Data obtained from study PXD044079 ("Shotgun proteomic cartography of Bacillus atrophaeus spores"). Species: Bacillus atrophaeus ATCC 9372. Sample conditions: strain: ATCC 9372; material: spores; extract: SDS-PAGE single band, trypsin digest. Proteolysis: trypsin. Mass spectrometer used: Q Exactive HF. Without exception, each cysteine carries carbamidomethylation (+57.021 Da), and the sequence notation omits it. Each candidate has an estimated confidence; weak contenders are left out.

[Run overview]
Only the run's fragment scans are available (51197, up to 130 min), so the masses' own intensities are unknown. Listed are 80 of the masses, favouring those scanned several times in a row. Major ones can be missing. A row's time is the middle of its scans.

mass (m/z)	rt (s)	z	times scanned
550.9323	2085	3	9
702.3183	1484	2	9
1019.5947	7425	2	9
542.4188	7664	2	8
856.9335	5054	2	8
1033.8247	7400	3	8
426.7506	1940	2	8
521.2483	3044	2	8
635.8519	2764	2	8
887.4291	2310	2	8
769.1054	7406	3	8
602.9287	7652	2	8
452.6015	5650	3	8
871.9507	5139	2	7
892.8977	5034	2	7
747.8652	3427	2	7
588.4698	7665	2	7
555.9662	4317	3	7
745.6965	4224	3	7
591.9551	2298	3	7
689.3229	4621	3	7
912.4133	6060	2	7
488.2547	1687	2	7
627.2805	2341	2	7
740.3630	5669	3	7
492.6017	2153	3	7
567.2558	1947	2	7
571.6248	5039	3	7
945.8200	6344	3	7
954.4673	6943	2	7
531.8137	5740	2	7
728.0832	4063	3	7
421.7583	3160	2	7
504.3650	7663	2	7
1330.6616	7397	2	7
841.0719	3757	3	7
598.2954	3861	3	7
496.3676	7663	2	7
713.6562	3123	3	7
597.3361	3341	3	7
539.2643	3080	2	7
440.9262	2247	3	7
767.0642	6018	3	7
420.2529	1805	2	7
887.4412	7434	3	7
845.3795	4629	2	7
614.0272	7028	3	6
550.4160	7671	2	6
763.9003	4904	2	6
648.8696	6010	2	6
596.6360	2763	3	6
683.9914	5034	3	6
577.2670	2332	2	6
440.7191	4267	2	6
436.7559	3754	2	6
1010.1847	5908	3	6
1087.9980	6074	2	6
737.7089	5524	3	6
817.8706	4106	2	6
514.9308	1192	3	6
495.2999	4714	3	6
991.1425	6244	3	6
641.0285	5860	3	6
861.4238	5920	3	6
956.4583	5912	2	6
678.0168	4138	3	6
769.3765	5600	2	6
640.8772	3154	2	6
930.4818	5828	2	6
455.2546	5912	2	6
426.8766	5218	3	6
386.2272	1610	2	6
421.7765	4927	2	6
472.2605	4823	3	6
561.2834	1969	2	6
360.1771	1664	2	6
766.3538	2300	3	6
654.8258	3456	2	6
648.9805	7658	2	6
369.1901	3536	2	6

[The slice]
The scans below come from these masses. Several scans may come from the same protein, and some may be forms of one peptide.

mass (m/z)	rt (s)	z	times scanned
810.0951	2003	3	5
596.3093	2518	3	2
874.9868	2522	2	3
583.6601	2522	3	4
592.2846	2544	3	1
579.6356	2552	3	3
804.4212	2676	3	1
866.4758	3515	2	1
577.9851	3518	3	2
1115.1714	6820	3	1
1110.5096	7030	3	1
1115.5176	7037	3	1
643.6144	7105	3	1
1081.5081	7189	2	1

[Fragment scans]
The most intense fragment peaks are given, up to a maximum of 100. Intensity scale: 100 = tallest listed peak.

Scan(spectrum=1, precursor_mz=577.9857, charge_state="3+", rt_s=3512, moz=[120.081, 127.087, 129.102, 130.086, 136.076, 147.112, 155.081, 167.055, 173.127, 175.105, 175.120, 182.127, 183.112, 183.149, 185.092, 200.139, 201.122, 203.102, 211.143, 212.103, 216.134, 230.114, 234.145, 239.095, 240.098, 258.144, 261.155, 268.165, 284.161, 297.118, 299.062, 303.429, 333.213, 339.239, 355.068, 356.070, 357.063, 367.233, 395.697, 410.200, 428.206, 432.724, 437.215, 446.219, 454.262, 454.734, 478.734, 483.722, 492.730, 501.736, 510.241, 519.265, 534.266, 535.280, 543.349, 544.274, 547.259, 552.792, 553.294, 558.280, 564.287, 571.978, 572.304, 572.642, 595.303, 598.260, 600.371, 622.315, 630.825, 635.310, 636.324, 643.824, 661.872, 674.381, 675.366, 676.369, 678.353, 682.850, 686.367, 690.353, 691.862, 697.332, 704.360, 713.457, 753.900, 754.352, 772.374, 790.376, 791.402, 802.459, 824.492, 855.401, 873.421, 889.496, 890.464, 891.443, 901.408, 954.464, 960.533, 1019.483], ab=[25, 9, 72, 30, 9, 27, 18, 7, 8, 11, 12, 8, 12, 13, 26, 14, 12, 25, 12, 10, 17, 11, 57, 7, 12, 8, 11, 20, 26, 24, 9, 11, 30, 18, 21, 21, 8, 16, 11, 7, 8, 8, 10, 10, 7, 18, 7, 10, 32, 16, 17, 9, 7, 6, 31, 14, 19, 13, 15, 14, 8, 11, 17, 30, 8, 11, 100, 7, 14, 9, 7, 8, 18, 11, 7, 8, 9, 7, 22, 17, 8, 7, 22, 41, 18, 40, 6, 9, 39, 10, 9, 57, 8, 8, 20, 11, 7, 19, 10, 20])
Suggested sequence: [Gln->pyro-Glu]-QGAGLHKDTQIGPLVSK - 0.99
Protein: Aldehyde dehydrogenase (BATR1942_08325, A0ABM5LXD2)
Assigned peaks:
m/z 129.10: y(1)-H2O
m/z 130.09: y(1)-NH3
m/z 147.11: y(1)
m/z 212.10: a(3)
m/z 216.13: y(2)-H2O
m/z 234.15: y(2)
m/z 240.10: b(3)
m/z 268.17: internal IGP
m/z 297.12: b(4)
m/z 333.21: y(3)
m/z 367.23: internal GPLV
m/z 395.70: b(8)^2+
m/z 410.20: b(5)
m/z 437.22: b(9)-H2O^2+
m/z 446.22: b(9)^2+
m/z 501.74: b(10)-NH3^2+
m/z 510.24: b(10)^2+
m/z 519.27: a(6)
m/z 543.35: y(5)
m/z 547.26: b(6)
m/z 558.28: b(11)-NH3^2+
m/z 571.98: prec-H2O^3+
m/z 572.30: prec-NH3^3+
m/z 572.64: prec-NH3^3+ 13C
m/z 595.30: b(12)^2+
m/z 600.37: y(6)
m/z 635.31: b(13)-NH3^2+
m/z 643.82: b(13)^2+
m/z 661.87: y(12)^2+
m/z 675.37: b(7)
m/z 691.86: b(14)-NH3^2+
m/z 713.46: y(7)
m/z 772.37: b(8)-H2O
m/z 790.38: b(8)
m/z 824.49: y(8)-NH3
m/z 873.42: b(9)-H2O
m/z 891.44: b(9)
m/z 1019.48: b(10)

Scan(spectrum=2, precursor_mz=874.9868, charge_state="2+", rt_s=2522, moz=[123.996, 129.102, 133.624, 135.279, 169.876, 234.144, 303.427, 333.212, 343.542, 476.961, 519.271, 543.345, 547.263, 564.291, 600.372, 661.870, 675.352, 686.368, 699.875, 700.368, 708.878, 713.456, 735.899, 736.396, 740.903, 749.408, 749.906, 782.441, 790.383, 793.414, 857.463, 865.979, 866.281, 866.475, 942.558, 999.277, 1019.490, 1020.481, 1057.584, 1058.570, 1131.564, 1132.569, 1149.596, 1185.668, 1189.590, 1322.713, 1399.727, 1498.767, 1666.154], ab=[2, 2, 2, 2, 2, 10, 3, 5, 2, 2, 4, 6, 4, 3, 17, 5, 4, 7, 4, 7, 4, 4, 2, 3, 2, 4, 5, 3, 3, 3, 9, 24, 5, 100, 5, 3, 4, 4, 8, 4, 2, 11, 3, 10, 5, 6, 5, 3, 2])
Compared with scan 1, this peptide measures about 17.02 Da heavier. Shared peaks include that scan's y(2), y(3), y(5), y(6), y(7) and y(12)^2+. Moved by the same mass: scan 1's b(6) to 564.29.
Suggested sequence: QGAGLHKDTQIGPLVSK - 0.99
Protein: Aldehyde dehydrogenase (BATR1942_08325, A0ABM5LXD2)
Assigned peaks:
m/z 129.10: y(1)-H2O
m/z 234.14: y(2)
m/z 333.21: y(3)
m/z 543.35: y(5)
m/z 547.26: b(6)-NH3
m/z 564.29: b(6)
m/z 600.37: y(6)
m/z 661.87: y(12)^2+
m/z 675.35: b(7)-NH3
m/z 699.88: b(14)-H2O^2+
m/z 700.37: b(14)-NH3^2+
m/z 708.88: b(14)^2+
m/z 713.46: y(7)
m/z 749.41: b(15)-H2O^2+
m/z 749.91: b(15)-NH3^2+
m/z 782.44: y(15)^2+
m/z 790.38: b(8)-NH3
m/z 793.41: b(16)-NH3^2+
m/z 865.98: prec-H2O^2+
m/z 866.48: prec-NH3^2+
m/z 942.56: y(9)
m/z 1019.49: b(10)-NH3
m/z 1057.58: y(10)
m/z 1132.57: b(11)-NH3
m/z 1149.60: b(11)
m/z 1185.67: y(11)
m/z 1189.59: b(12)-NH3
m/z 1399.73: b(14)-NH3

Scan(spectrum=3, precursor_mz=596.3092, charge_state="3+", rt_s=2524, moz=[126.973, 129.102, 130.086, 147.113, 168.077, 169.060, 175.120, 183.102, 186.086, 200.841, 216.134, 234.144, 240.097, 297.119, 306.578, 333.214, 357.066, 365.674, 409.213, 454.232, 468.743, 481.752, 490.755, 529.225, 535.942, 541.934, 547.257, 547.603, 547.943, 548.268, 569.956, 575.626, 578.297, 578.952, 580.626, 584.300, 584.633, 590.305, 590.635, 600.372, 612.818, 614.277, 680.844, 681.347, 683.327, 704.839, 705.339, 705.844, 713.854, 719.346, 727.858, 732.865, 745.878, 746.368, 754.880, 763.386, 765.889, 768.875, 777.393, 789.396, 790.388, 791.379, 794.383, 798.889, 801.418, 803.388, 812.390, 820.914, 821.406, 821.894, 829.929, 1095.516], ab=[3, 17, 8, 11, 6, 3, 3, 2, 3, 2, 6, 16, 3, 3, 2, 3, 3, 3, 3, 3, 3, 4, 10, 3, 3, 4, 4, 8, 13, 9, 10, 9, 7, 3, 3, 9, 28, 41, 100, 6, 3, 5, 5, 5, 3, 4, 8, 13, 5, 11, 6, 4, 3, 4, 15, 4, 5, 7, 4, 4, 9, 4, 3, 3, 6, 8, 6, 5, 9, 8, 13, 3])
Against scan 2, this peptide measures about 37.95 Da heavier. The peaks in common include scan 2's y(2), y(3) and y(6). Moved by the same mass, divided by the ion's charge: that scan's b(14)^2+ to 727.86, y(10) to 1095.52, y(12)^2+ to 680.84, y(15)^2+ to 801.42.
Suggested sequence: QGAGLHKDTQIGPLVSK with a calcium ion in place of two protons (+37.947 Da) (unlocalised) - 0.90
Protein: Aldehyde dehydrogenase (BATR1942_08325, A0ABM5LXD2)
Assigned peaks:
m/z 129.10: y(1)-H2O
m/z 130.09: y(1)-NH3
m/z 147.11: y(1)
m/z 168.08: b(2)-H2O
m/z 169.06: b(2)-NH3
m/z 186.09: b(2)
m/z 216.13: y(2)-H2O
m/z 234.14: y(2)
m/z 240.10: b(3)-NH3
m/z 297.12: b(4)-NH3
m/z 333.21: y(3)
m/z 409.21: b(5)-H2O
m/z 529.23: b(10)-NH3^2+
m/z 547.26: b(6)-NH3
m/z 548.27: y(10)^2+
m/z 590.31: prec-H2O^3+
m/z 590.64: prec-NH3^3+
m/z 600.37: y(6)
m/z 614.28: b(12)-NH3^2+
m/z 680.84: y(12)^2+
m/z 681.35: y(12)^2+ 13C
m/z 719.35: b(14)-NH3^2+
m/z 727.86: b(14)^2+
m/z 765.89: y(14)^2+
m/z 768.88: b(15)-NH3^2+
m/z 777.39: b(15)^2+
m/z 801.42: y(15)^2+
m/z 812.39: b(16)-NH3^2+
m/z 820.91: b(16)^2+
m/z 821.41: y(16)-NH3^2+
m/z 829.93: y(16)^2+
m/z 1095.52: y(10)

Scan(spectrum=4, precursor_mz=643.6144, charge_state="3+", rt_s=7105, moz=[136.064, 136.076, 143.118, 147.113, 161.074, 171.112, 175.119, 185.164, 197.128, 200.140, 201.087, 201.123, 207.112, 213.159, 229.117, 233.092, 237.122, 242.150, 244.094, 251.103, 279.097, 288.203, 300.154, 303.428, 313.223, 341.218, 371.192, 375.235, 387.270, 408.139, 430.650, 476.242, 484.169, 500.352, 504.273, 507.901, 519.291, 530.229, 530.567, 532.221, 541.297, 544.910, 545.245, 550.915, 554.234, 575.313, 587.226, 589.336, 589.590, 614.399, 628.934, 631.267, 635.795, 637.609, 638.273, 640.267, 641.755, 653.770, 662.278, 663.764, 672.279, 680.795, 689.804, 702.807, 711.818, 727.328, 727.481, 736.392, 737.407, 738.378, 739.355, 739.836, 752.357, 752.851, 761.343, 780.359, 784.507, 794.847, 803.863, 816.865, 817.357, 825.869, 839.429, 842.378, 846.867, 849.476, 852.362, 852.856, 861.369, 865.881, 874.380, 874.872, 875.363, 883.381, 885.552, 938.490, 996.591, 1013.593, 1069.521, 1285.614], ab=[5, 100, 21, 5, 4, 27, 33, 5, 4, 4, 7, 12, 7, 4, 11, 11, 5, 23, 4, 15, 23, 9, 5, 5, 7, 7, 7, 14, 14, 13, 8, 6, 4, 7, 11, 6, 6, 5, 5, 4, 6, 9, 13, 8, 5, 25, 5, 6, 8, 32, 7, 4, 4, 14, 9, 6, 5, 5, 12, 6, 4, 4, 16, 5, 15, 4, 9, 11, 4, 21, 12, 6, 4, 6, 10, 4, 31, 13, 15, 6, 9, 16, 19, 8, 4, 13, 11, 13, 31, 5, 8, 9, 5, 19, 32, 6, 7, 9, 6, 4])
Suggested sequence: YDEVVSEMVTYAESLR with a calcium ion in place of two protons (+37.947 Da) (unlocalised) - 0.90
Protein: Aldehyde dehydrogenase (BATR1942_08325, A0ABM5LXD2)
Assigned peaks:
m/z 136.08: imm(Y)
m/z 175.12: y(1)
m/z 251.10: a(2)
m/z 279.10: b(2)
m/z 288.20: y(2)
m/z 375.24: y(3)
m/z 408.14: b(3)
m/z 504.27: y(4)
m/z 507.90: y(13)^3+
m/z 550.92: y(14)^3+
m/z 575.31: y(5)
m/z 637.61: prec-H2O^3+
m/z 653.77: y(11)-NH3^2+
m/z 662.28: y(11)^2+
m/z 702.81: y(12)-H2O^2+
m/z 711.82: y(12)^2+
m/z 738.38: y(6)
m/z 761.34: y(13)^2+
m/z 816.87: y(14)-H2O^2+
m/z 817.36: y(14)-NH3^2+
m/z 825.87: y(14)^2+
m/z 839.43: y(7)
m/z 874.38: y(15)-H2O^2+
m/z 874.87: y(15)-NH3^2+
m/z 883.38: y(15)^2+
m/z 938.49: y(8)
m/z 1069.52: y(9)

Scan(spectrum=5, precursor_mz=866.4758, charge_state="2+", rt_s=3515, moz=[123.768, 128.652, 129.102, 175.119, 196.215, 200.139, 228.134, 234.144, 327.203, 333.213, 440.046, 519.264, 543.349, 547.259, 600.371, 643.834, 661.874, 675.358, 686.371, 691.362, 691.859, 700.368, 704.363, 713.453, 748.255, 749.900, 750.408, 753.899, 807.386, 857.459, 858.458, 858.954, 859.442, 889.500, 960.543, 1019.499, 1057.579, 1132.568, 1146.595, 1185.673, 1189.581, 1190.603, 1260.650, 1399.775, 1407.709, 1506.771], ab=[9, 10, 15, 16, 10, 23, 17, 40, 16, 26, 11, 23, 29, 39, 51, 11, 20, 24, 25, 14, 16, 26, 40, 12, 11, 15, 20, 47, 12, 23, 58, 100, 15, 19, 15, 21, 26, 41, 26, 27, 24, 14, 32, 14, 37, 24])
Same neutral mass as scan 1, at another charge and at about the same time. Recurring here: that scan's b(10), b(13)^2+, y(2), y(3), y(5), y(6), y(7) and y(12)^2+.
Suggested sequence: [Gln->pyro-Glu]-QGAGLHKDTQIGPLVSK - 0.99
Protein: Aldehyde dehydrogenase (BATR1942_08325, A0ABM5LXD2)
Assigned peaks:
m/z 129.10: y(1)-H2O
m/z 234.14: y(2)
m/z 333.21: y(3)
m/z 519.26: a(6)
m/z 543.35: y(5)
m/z 547.26: b(6)
m/z 600.37: y(6)
m/z 643.83: b(13)^2+
m/z 661.87: y(12)^2+
m/z 675.36: b(7)
m/z 691.36: b(14)-H2O^2+
m/z 691.86: b(14)-NH3^2+
m/z 700.37: b(14)^2+
m/z 713.45: y(7)
m/z 749.90: b(15)^2+
m/z 750.41: b(15)^2+ 13C
m/z 857.46: prec-H2O^2+
m/z 1019.50: b(10)
m/z 1057.58: y(10)
m/z 1132.57: b(11)
m/z 1185.67: y(11)
m/z 1189.58: b(12)

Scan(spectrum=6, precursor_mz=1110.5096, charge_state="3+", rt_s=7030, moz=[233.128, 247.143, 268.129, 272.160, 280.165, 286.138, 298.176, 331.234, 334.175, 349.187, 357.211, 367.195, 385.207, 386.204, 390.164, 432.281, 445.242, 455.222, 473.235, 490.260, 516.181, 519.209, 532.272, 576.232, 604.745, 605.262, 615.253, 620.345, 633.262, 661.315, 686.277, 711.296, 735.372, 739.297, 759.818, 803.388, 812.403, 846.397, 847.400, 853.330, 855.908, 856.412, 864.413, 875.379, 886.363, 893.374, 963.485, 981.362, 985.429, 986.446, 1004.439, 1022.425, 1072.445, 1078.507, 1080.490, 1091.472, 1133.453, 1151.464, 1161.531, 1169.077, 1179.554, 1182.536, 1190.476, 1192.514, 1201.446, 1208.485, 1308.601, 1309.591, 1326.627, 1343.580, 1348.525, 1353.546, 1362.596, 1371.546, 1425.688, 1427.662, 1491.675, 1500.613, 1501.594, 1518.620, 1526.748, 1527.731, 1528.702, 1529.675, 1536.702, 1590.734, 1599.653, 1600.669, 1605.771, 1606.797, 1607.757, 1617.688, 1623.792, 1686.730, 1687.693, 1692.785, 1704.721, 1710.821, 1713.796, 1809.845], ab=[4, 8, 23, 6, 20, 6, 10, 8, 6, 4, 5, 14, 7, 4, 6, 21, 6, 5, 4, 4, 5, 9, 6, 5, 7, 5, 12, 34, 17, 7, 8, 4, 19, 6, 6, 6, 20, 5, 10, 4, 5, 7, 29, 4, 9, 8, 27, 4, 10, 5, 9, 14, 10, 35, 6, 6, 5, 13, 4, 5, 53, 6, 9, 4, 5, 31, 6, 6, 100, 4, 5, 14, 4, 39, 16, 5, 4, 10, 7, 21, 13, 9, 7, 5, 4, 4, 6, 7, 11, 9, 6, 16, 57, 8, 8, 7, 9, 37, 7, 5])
Suggested sequence: AVTGGSCPYEEGYFVSPTVFTDVEDGMTIAK as its M+2 isotope - 0.99
Protein: Aldehyde dehydrogenase (BATR1942_08325, A0ABM5LXD2)
Assigned peaks:
m/z 247.14: internal FV
m/z 268.13: internal SPT-H2O
m/z 272.16: b(3)
m/z 280.17: internal PTV-H2O
m/z 286.14: internal SPT
m/z 298.18: internal PTV
m/z 331.23: y(3)
m/z 334.18: internal FVS
m/z 385.21: internal VSPT
m/z 386.20: b(5)
m/z 390.16: internal PYE
m/z 432.28: y(4)
m/z 445.24: a(6)
m/z 455.22: b(6)-H2O
m/z 473.24: b(6)
m/z 519.21: internal PYEE
m/z 576.23: internal PYEEG
m/z 615.25: b(7)-H2O
m/z 620.35: y(6)
m/z 633.26: b(7)
m/z 661.32: internal PTVFTD
m/z 735.37: y(7)
m/z 739.30: internal PYEEGY
m/z 803.39: y(15)-H2O^2+
m/z 812.40: y(15)^2+
m/z 846.40: y(8)-H2O
m/z 847.40: y(8)-H2O 13C
m/z 855.91: y(16)^2+
m/z 856.41: y(16)^2+ 13C
m/z 864.41: y(8)
m/z 875.38: b(9)-H2O
m/z 893.37: b(9)
m/z 963.49: y(9)
m/z 1022.43: b(10)
m/z 1078.51: y(10)
m/z 1133.45: b(11)-H2O
m/z 1151.46: b(11)
m/z 1161.53: y(11)-H2O
m/z 1179.55: y(11)
m/z 1190.48: b(12)-H2O
m/z 1208.49: b(12)
m/z 1308.60: y(12)-H2O
m/z 1309.59: y(12)-NH3
m/z 1326.63: y(12)
m/z 1353.55: b(13)-H2O
m/z 1371.55: b(13)
m/z 1425.69: y(13)
m/z 1500.61: b(14)-H2O
m/z 1518.62: b(14)
m/z 1526.75: y(14)
m/z 1605.77: y(15)-H2O
m/z 1617.69: b(15)
m/z 1623.79: y(15)
m/z 1686.73: b(16)-H2O
m/z 1704.72: b(16)
m/z 1710.82: y(16)

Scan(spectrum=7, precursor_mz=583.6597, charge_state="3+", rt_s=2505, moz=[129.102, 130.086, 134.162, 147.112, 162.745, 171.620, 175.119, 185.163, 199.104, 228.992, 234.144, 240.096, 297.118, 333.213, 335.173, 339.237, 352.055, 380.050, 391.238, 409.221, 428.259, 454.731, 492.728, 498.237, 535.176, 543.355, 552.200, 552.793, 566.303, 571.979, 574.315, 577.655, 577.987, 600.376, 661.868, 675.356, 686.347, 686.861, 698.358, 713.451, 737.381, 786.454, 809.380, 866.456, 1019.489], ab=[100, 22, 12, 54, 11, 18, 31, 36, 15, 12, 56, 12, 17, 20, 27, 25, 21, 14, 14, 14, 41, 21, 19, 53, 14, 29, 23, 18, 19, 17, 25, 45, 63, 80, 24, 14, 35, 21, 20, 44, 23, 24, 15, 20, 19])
Same neutral mass as scan 2, at another charge and at about the same time. Recurring here: scan 2's y(2), y(3), y(5), y(6), y(7) and y(12)^2+.
Suggested sequence: QGAGLHKDTQIGPLVSK - 0.99
Protein: Aldehyde dehydrogenase (BATR1942_08325, A0ABM5LXD2)
Assigned peaks:
m/z 129.10: y(1)-H2O
m/z 130.09: y(1)-NH3
m/z 147.11: y(1)
m/z 234.14: y(2)
m/z 240.10: b(3)-NH3
m/z 297.12: b(4)-NH3
m/z 333.21: y(3)
m/z 409.22: b(5)-H2O
m/z 454.73: b(9)^2+
m/z 543.36: y(5)
m/z 566.30: b(11)-H2O^2+
m/z 577.66: prec-H2O^3+
m/z 577.99: prec-NH3^3+
m/z 600.38: y(6)
m/z 661.87: y(12)^2+
m/z 675.36: b(7)-NH3
m/z 713.45: y(7)
m/z 1019.49: b(10)-NH3

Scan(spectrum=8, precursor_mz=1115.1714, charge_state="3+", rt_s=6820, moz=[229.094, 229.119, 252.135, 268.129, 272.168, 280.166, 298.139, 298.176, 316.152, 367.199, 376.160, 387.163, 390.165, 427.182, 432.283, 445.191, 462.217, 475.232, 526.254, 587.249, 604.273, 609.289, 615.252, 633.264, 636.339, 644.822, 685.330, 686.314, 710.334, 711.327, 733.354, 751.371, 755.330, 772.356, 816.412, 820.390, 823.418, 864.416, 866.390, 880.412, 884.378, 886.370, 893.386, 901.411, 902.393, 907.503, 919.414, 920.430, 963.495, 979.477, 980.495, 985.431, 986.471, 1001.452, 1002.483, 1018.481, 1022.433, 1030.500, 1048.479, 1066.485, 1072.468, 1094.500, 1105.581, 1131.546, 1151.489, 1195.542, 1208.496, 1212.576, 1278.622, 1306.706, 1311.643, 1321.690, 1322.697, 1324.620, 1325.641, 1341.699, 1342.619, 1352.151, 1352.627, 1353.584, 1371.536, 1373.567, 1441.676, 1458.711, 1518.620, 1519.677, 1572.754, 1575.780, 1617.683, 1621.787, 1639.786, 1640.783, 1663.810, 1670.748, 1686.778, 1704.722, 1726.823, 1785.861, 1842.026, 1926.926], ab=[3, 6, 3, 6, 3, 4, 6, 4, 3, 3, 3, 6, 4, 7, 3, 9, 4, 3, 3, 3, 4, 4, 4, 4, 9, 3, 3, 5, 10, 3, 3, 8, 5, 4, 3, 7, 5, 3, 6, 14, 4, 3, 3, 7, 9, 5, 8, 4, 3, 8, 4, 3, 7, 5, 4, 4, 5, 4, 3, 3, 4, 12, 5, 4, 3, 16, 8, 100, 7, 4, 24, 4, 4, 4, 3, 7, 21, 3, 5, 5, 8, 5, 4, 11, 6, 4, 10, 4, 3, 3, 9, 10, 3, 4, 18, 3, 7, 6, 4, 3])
Suggested sequence: AVTGGSCPYEEGYFVSPTVFTDVEDGM[Oxidation]TIAK - 0.99
Protein: Aldehyde dehydrogenase (BATR1942_08325, A0ABM5LXD2)
Assigned peaks:
m/z 280.17: internal PTV-H2O
m/z 298.14: internal TDV-H2O
m/z 298.18: internal PTV
m/z 316.15: internal TDV
m/z 390.17: internal PYE
m/z 432.28: y(4)
m/z 445.19: internal TDVE
m/z 615.25: b(7)-H2O
m/z 633.26: b(7)
m/z 636.34: y(6)
m/z 733.35: y(7)-H2O
m/z 751.37: y(7)
m/z 816.41: y(8)-CH4SO
m/z 820.39: y(15)^2+
m/z 880.41: y(8)
m/z 893.39: b(9)
m/z 979.48: y(9)
m/z 1022.43: b(10)
m/z 1030.50: y(10)-CH4SO
m/z 1094.50: y(10)
m/z 1131.55: y(11)-CH4SO
m/z 1151.49: b(11)
m/z 1195.54: y(11)
m/z 1208.50: b(12)
m/z 1278.62: y(12)-CH4SO
m/z 1324.62: y(12)-H2O
m/z 1342.62: y(12)
m/z 1371.54: b(13)
m/z 1441.68: y(13)
m/z 1518.62: b(14)
m/z 1617.68: b(15)
m/z 1621.79: y(15)-H2O
m/z 1639.79: y(15)
m/z 1640.78: y(15) 13C
m/z 1704.72: b(16)
m/z 1726.82: y(16)

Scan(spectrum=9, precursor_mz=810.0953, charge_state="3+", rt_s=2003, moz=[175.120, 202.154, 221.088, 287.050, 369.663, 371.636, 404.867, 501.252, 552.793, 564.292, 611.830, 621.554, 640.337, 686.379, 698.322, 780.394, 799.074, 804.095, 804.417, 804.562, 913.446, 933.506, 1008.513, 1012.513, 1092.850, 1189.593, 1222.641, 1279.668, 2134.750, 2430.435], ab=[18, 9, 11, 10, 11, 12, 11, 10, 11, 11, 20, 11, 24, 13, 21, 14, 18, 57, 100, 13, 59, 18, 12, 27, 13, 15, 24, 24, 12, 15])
Against scan 2, the neutral mass is about 679.31 Da heavier. Shared peaks include that scan's b(6). Shifted by that mass: scan 2's y(2) to 913.45 (y(7) here), y(3) to 1012.51 (y(8) here), y(5) to 1222.64 (y(10) here), y(6) to 1279.67 (y(11) here).
Suggested sequence: QGAGLHKDTQIGPLVSKEQHER - 0.90
Protein: Aldehyde dehydrogenase (BATR1942_08325, A0ABM5LXD2)
Assigned peaks:
m/z 175.12: y(1)
m/z 564.29: b(6)
m/z 611.83: y(10)^2+
m/z 640.34: y(11)^2+
m/z 698.32: y(5)
m/z 804.10: prec-H2O^3+
m/z 804.42: prec-NH3^3+
m/z 913.45: y(7)
m/z 1012.51: y(8)
m/z 1189.59: b(12)-NH3
m/z 1222.64: y(10)
m/z 1279.67: y(11)

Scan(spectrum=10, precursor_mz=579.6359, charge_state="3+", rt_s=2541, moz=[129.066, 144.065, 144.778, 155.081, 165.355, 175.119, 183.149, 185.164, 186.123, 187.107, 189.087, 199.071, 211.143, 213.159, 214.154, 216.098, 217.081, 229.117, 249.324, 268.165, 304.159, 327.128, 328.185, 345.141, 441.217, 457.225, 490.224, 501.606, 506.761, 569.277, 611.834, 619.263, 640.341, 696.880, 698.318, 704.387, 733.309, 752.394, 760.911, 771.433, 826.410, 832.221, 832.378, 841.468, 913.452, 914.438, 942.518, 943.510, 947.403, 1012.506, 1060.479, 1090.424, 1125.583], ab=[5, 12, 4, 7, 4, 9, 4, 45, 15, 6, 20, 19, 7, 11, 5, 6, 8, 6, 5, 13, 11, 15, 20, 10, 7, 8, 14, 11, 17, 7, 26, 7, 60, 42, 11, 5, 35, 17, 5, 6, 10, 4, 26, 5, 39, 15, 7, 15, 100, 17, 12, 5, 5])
Relative to scan 9, the neutral mass is about 691.38 Da lighter. Recurring here: scan 9's y(1), y(5), y(7), y(8), y(10)^2+ and y(11)^2+.
Suggested sequence: DTQIGPLVSKEQHER - 0.99
Protein: Aldehyde dehydrogenase (BATR1942_08325, A0ABM5LXD2)
Assigned peaks:
m/z 155.08: internal GP
m/z 175.12: y(1)
m/z 183.15: internal PL-CO
m/z 187.11: internal VS
m/z 189.09: a(2)
m/z 199.07: b(2)-H2O
m/z 211.14: internal PL
m/z 217.08: b(2)
m/z 268.17: internal IGP
m/z 304.16: y(2)
m/z 327.13: b(3)-H2O
m/z 345.14: b(3)
m/z 441.22: y(3)
m/z 457.23: y(7)^2+
m/z 506.76: y(8)^2+
m/z 569.28: y(4)
m/z 611.83: y(10)^2+
m/z 640.34: y(11)^2+
m/z 696.88: y(12)^2+
m/z 698.32: y(5)
m/z 752.39: y(13)-NH3^2+
m/z 760.91: y(13)^2+
m/z 826.41: y(6)
m/z 913.45: y(7)
m/z 1012.51: y(8)
m/z 1125.58: y(9)
Further peaks fit a co-eluting peptide: VLDVNEGEER, 2+, precursor 580.28. Ions: b(2) 213.16, b(3) 328.19, y(4) 490.22, y(5) 619.26, y(6) 733.31, y(7) 832.38, y(8) 947.40

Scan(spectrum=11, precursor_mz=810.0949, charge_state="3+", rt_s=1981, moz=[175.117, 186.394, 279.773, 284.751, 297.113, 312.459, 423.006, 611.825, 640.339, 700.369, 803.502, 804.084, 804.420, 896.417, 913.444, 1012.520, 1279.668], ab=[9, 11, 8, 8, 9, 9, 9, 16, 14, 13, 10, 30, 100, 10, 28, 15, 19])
Same precursor as scan 9 and at about the same time. The peaks in common include that scan's y(1), y(7), y(8), y(10)^2+, y(11) and y(11)^2+.
Suggested sequence: QGAGLHKDTQIGPLVSKEQHER - 0.60
Protein: Aldehyde dehydrogenase (BATR1942_08325, A0ABM5LXD2), if the peptide is right
Assigned peaks:
m/z 175.12: y(1)
m/z 297.11: b(4)-NH3
m/z 611.83: y(10)^2+
m/z 640.34: y(11)^2+
m/z 700.37: b(14)-NH3^2+
m/z 804.08: prec-H2O^3+
m/z 804.42: prec-NH3^3+
m/z 896.42: y(7)-NH3
m/z 913.44: y(7)
m/z 1012.52: y(8)
m/z 1279.67: y(11)

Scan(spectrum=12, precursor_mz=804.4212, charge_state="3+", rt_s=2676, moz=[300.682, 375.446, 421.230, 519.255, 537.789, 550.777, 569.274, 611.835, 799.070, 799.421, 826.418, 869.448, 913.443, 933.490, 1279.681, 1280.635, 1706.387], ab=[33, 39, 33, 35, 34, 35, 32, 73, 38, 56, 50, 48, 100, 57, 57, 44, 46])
Against scan 9, the neutral mass is about 17.02 Da lighter. Shared peaks include scan 9's y(7), y(10)^2+ and y(11).
Suggested sequence: [Gln->pyro-Glu]-QGAGLHKDTQIGPLVSKEQHER - 0.60
Protein: Aldehyde dehydrogenase (BATR1942_08325, A0ABM5LXD2), if the peptide is right
Assigned peaks:
m/z 569.27: y(4)
m/z 611.84: y(10)^2+
m/z 826.42: y(6)
m/z 913.44: y(7)
m/z 1279.68: y(11)

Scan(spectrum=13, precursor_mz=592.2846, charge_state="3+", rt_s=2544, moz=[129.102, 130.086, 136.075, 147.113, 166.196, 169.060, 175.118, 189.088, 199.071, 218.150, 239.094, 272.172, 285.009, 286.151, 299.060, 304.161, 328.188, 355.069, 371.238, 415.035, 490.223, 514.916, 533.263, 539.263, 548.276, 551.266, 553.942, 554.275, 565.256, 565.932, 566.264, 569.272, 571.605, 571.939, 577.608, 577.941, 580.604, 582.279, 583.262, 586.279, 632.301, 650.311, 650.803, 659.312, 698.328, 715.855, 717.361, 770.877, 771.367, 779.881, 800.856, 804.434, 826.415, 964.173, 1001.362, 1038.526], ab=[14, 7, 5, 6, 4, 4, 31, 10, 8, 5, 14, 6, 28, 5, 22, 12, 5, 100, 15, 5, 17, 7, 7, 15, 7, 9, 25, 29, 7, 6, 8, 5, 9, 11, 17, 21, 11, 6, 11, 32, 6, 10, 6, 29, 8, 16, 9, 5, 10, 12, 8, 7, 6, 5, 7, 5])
Suggested sequence: unidentified

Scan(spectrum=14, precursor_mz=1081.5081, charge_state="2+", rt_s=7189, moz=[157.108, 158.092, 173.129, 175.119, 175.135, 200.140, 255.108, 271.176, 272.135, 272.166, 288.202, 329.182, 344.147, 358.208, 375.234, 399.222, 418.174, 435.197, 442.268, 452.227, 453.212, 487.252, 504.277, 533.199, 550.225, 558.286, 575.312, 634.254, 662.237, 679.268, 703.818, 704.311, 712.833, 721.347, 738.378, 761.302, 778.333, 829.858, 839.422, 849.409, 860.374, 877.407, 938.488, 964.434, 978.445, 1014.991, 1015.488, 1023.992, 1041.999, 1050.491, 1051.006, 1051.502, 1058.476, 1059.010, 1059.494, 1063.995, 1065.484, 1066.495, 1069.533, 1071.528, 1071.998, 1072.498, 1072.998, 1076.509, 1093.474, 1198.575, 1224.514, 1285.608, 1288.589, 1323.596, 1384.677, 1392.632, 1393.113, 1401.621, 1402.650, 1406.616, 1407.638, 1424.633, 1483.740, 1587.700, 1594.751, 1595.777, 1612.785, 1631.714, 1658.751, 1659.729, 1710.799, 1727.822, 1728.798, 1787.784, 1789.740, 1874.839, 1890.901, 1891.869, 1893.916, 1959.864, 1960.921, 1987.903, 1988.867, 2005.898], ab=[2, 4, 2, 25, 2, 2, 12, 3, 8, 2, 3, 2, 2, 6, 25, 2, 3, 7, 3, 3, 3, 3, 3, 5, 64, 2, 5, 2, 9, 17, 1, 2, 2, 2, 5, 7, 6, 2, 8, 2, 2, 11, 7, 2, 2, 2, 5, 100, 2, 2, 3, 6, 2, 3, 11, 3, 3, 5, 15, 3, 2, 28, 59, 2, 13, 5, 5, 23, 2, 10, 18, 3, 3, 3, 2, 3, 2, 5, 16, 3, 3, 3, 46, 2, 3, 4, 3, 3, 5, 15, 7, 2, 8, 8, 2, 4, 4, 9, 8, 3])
Compared with scan 4, this peptide measures about 233.18 Da heavier. Shared peaks include that scan's y(2), y(3), y(4), y(5), y(6), y(7), y(8) and y(9).
Suggested sequence: DRYDEVVSEMVTYAESLR - 0.99
Protein: Aldehyde dehydrogenase (BATR1942_08325, A0ABM5LXD2)
Assigned peaks:
m/z 157.11: y(1)-H2O
m/z 158.09: y(1)-NH3
m/z 175.12: y(1)
m/z 255.11: b(2)-NH3
m/z 271.18: y(2)-NH3
m/z 272.14: b(2)
m/z 288.20: y(2)
m/z 344.15: internal DEV
m/z 358.21: y(3)-NH3
m/z 375.23: y(3)
m/z 418.17: b(3)-NH3
m/z 435.20: b(3)
m/z 487.25: y(4)-NH3
m/z 504.28: y(4)
m/z 533.20: b(4)-NH3
m/z 550.23: b(4)
m/z 558.29: y(5)-NH3
m/z 575.31: y(5)
m/z 662.24: b(5)-NH3
m/z 679.27: b(5)
m/z 703.82: b(12)-H2O^2+
m/z 704.31: b(12)-NH3^2+
m/z 712.83: b(12)^2+
m/z 721.35: y(6)-NH3
m/z 738.38: y(6)
m/z 761.30: b(6)-NH3
m/z 778.33: b(6)
m/z 829.86: b(14)^2+
m/z 839.42: y(7)
m/z 849.41: a(7)
m/z 860.37: b(7)-NH3
m/z 877.41: b(7)
m/z 938.49: y(8)
m/z 964.43: b(8)
m/z 1014.99: y(17)-H2O^2+
m/z 1015.49: y(17)-NH3^2+
m/z 1023.99: y(17)^2+
m/z 1065.48: a(9)
m/z 1066.50: a(9) 13C
m/z 1069.53: y(9)
m/z 1072.50: prec-H2O^2+
m/z 1073.00: prec-NH3^2+
m/z 1093.47: b(9)
m/z 1198.58: y(10)
m/z 1224.51: b(10)
m/z 1285.61: y(11)
m/z 1323.60: b(11)
m/z 1384.68: y(12)
m/z 1406.62: b(12)-H2O
m/z 1424.63: b(12)
m/z 1483.74: y(13)
m/z 1587.70: b(13)
m/z 1594.75: y(14)-H2O
m/z 1595.78: y(14)-NH3
m/z 1612.79: y(14)
m/z 1658.75: b(14)
m/z 1710.80: y(15)-NH3
m/z 1727.82: y(15)
m/z 1787.78: b(15)
m/z 1874.84: b(16)
m/z 1890.90: y(16)
m/z 1987.90: b(17)

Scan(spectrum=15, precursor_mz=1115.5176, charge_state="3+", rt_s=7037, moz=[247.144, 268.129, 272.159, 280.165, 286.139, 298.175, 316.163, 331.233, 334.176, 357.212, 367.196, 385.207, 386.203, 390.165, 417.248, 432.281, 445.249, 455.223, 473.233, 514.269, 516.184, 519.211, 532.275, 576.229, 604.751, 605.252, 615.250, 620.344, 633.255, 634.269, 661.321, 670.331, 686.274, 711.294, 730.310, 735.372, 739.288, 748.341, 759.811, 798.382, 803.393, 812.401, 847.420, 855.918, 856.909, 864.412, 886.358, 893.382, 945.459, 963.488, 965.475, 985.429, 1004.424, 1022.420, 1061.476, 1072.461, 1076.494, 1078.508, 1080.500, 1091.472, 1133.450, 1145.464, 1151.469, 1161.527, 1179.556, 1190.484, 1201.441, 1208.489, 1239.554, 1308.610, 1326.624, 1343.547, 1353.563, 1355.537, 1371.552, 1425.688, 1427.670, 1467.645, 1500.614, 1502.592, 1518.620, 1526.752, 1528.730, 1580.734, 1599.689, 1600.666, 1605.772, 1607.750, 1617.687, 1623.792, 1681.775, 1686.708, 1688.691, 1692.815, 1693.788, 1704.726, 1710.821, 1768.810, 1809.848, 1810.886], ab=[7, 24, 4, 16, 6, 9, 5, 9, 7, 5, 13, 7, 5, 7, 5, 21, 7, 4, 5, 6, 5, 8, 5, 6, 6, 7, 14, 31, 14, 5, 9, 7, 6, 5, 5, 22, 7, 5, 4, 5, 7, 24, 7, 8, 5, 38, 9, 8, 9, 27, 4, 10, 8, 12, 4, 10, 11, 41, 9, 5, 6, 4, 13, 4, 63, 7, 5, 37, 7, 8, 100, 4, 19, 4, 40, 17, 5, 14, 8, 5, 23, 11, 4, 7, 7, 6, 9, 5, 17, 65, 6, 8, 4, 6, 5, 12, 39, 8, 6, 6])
Suggested sequence: AVTGGSCPYEEGYFVSP[Oxidation]TVFTDVEDGMTIAK as its M+1 isotope - 0.90
Protein: Aldehyde dehydrogenase (BATR1942_08325, A0ABM5LXD2)
Assigned peaks:
m/z 247.14: internal FV
m/z 272.16: b(3)
m/z 316.16: internal FVS-H2O
m/z 331.23: y(3)
m/z 334.18: internal FVS
m/z 386.20: b(5)
m/z 390.17: internal PYE
m/z 432.28: y(4)
m/z 455.22: b(6)-H2O
m/z 473.23: b(6)
m/z 519.21: internal PYEE
m/z 576.23: internal PYEEG
m/z 615.25: b(7)-H2O
m/z 620.34: y(6)
m/z 730.31: b(8)
m/z 735.37: y(7)
m/z 739.29: internal PYEEGY
m/z 864.41: y(8)
m/z 893.38: b(9)
m/z 963.49: y(9)
m/z 1004.42: b(10)-H2O
m/z 1022.42: b(10)
m/z 1061.48: y(10)-NH3
m/z 1078.51: y(10)
m/z 1133.45: b(11)-H2O
m/z 1151.47: b(11)
m/z 1179.56: y(11)
m/z 1190.48: b(12)-H2O
m/z 1208.49: b(12)
m/z 1308.61: y(12)-H2O
m/z 1326.62: y(12)
m/z 1371.55: b(13)
m/z 1425.69: y(13)
m/z 1500.61: b(14)-H2O
m/z 1518.62: b(14)
m/z 1526.75: y(14)
m/z 1599.69: b(15)-H2O
m/z 1617.69: b(15)
m/z 1686.71: b(16)-H2O
m/z 1704.73: b(16)

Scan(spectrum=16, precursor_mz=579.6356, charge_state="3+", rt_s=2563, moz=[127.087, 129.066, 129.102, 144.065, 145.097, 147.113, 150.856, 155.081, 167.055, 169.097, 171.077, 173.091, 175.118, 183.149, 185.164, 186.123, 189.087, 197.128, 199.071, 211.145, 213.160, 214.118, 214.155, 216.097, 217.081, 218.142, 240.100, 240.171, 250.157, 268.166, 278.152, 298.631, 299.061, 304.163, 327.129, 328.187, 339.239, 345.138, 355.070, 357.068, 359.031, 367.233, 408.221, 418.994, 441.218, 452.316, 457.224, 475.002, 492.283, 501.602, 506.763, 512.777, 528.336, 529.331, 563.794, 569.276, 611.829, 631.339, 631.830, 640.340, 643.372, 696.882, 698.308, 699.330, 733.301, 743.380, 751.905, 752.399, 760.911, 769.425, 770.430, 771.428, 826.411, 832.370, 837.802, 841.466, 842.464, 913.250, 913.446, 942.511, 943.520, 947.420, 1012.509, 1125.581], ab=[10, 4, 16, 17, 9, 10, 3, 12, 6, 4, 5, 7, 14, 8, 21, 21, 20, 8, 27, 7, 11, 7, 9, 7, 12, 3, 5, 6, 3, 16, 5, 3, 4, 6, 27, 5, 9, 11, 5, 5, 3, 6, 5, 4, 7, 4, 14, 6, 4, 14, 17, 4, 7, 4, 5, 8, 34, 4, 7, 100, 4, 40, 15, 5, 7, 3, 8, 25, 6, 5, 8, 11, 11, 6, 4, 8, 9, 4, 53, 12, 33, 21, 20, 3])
Same precursor as scan 10 and at about the same time. Recurring here: scan 10's y(7)^2+, y(8), y(8)^2+, y(9), y(10)^2+, y(11)^2+, y(12)^2+ and y(13)^2+.
Suggested sequence: DTQIGPLVSKEQHER - 0.99
Protein: Aldehyde dehydrogenase (BATR1942_08325, A0ABM5LXD2)
Assigned peaks:
m/z 127.09: internal GP-CO
m/z 155.08: internal GP
m/z 175.12: y(1)
m/z 183.15: internal PL-CO
m/z 185.16: internal LV-CO
m/z 189.09: a(2)
m/z 199.07: b(2)-H2O
m/z 211.15: internal PL
m/z 213.16: internal LV
m/z 217.08: b(2)
m/z 268.17: internal IGP
m/z 304.16: y(2)
m/z 327.13: b(3)-H2O
m/z 345.14: b(3)
m/z 367.23: internal GPLV
m/z 441.22: y(3)
m/z 457.22: y(7)^2+
m/z 506.76: y(8)^2+
m/z 569.28: y(4)
m/z 611.83: y(10)^2+
m/z 631.34: y(11)-H2O^2+
m/z 631.83: y(11)-NH3^2+
m/z 640.34: y(11)^2+
m/z 696.88: y(12)^2+
m/z 698.31: y(5)
m/z 751.91: y(13)-H2O^2+
m/z 752.40: y(13)-NH3^2+
m/z 760.91: y(13)^2+
m/z 826.41: y(6)
m/z 913.45: y(7)
m/z 1012.51: y(8)
m/z 1125.58: y(9)

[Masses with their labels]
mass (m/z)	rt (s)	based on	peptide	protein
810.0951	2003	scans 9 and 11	QGAGLHKDTQIGPLVSKEQHER	Aldehyde dehydrogenase (A0ABM5LXD2)
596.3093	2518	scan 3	QGAGLHKDTQIGPLVSK with a calcium ion in place of two protons (+37.947 Da); the site is not settled	Aldehyde dehydrogenase (A0ABM5LXD2)
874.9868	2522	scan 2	QGAGLHKDTQIGPLVSK	Aldehyde dehydrogenase (A0ABM5LXD2)
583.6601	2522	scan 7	QGAGLHKDTQIGPLVSK	Aldehyde dehydrogenase (A0ABM5LXD2)
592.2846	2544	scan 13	unassigned	-
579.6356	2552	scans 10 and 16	DTQIGPLVSKEQHER	Aldehyde dehydrogenase (A0ABM5LXD2)
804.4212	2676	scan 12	[Gln->pyro-Glu]-QGAGLHKDTQIGPLVSKEQHER (uncertain)	Aldehyde dehydrogenase (A0ABM5LXD2), if the peptide is right
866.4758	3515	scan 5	[Gln->pyro-Glu]-QGAGLHKDTQIGPLVSK	Aldehyde dehydrogenase (A0ABM5LXD2)
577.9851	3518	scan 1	[Gln->pyro-Glu]-QGAGLHKDTQIGPLVSK	Aldehyde dehydrogenase (A0ABM5LXD2)
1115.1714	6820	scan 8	AVTGGSCPYEEGYFVSPTVFTDVEDGM[Oxidation]TIAK	Aldehyde dehydrogenase (A0ABM5LXD2)
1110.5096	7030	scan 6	AVTGGSCPYEEGYFVSPTVFTDVEDGMTIAK as its M+2 isotope	Aldehyde dehydrogenase (A0ABM5LXD2)
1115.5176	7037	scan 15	AVTGGSCPYEEGYFVSP[Oxidation]TVFTDVEDGMTIAK as its M+1 isotope	Aldehyde dehydrogenase (A0ABM5LXD2)
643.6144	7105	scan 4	YDEVVSEMVTYAESLR, carrying a calcium ion in place of two protons (+37.947 Da) at an undetermined site	Aldehyde dehydrogenase (A0ABM5LXD2)
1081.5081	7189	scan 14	DRYDEVVSEMVTYAESLR	Aldehyde dehydrogenase (A0ABM5LXD2)

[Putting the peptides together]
- Scans 1, 2, 3, 4, 5, 6, 7, 8, 9, 10, 14, 15 and 16: 6 peptides of Aldehyde dehydrogenase (BATR1942_08325, A0ABM5LXD2). These scans cover residues 311-350 and 365-395 of its 495 residues. Scans 11 and 12 may belong here too.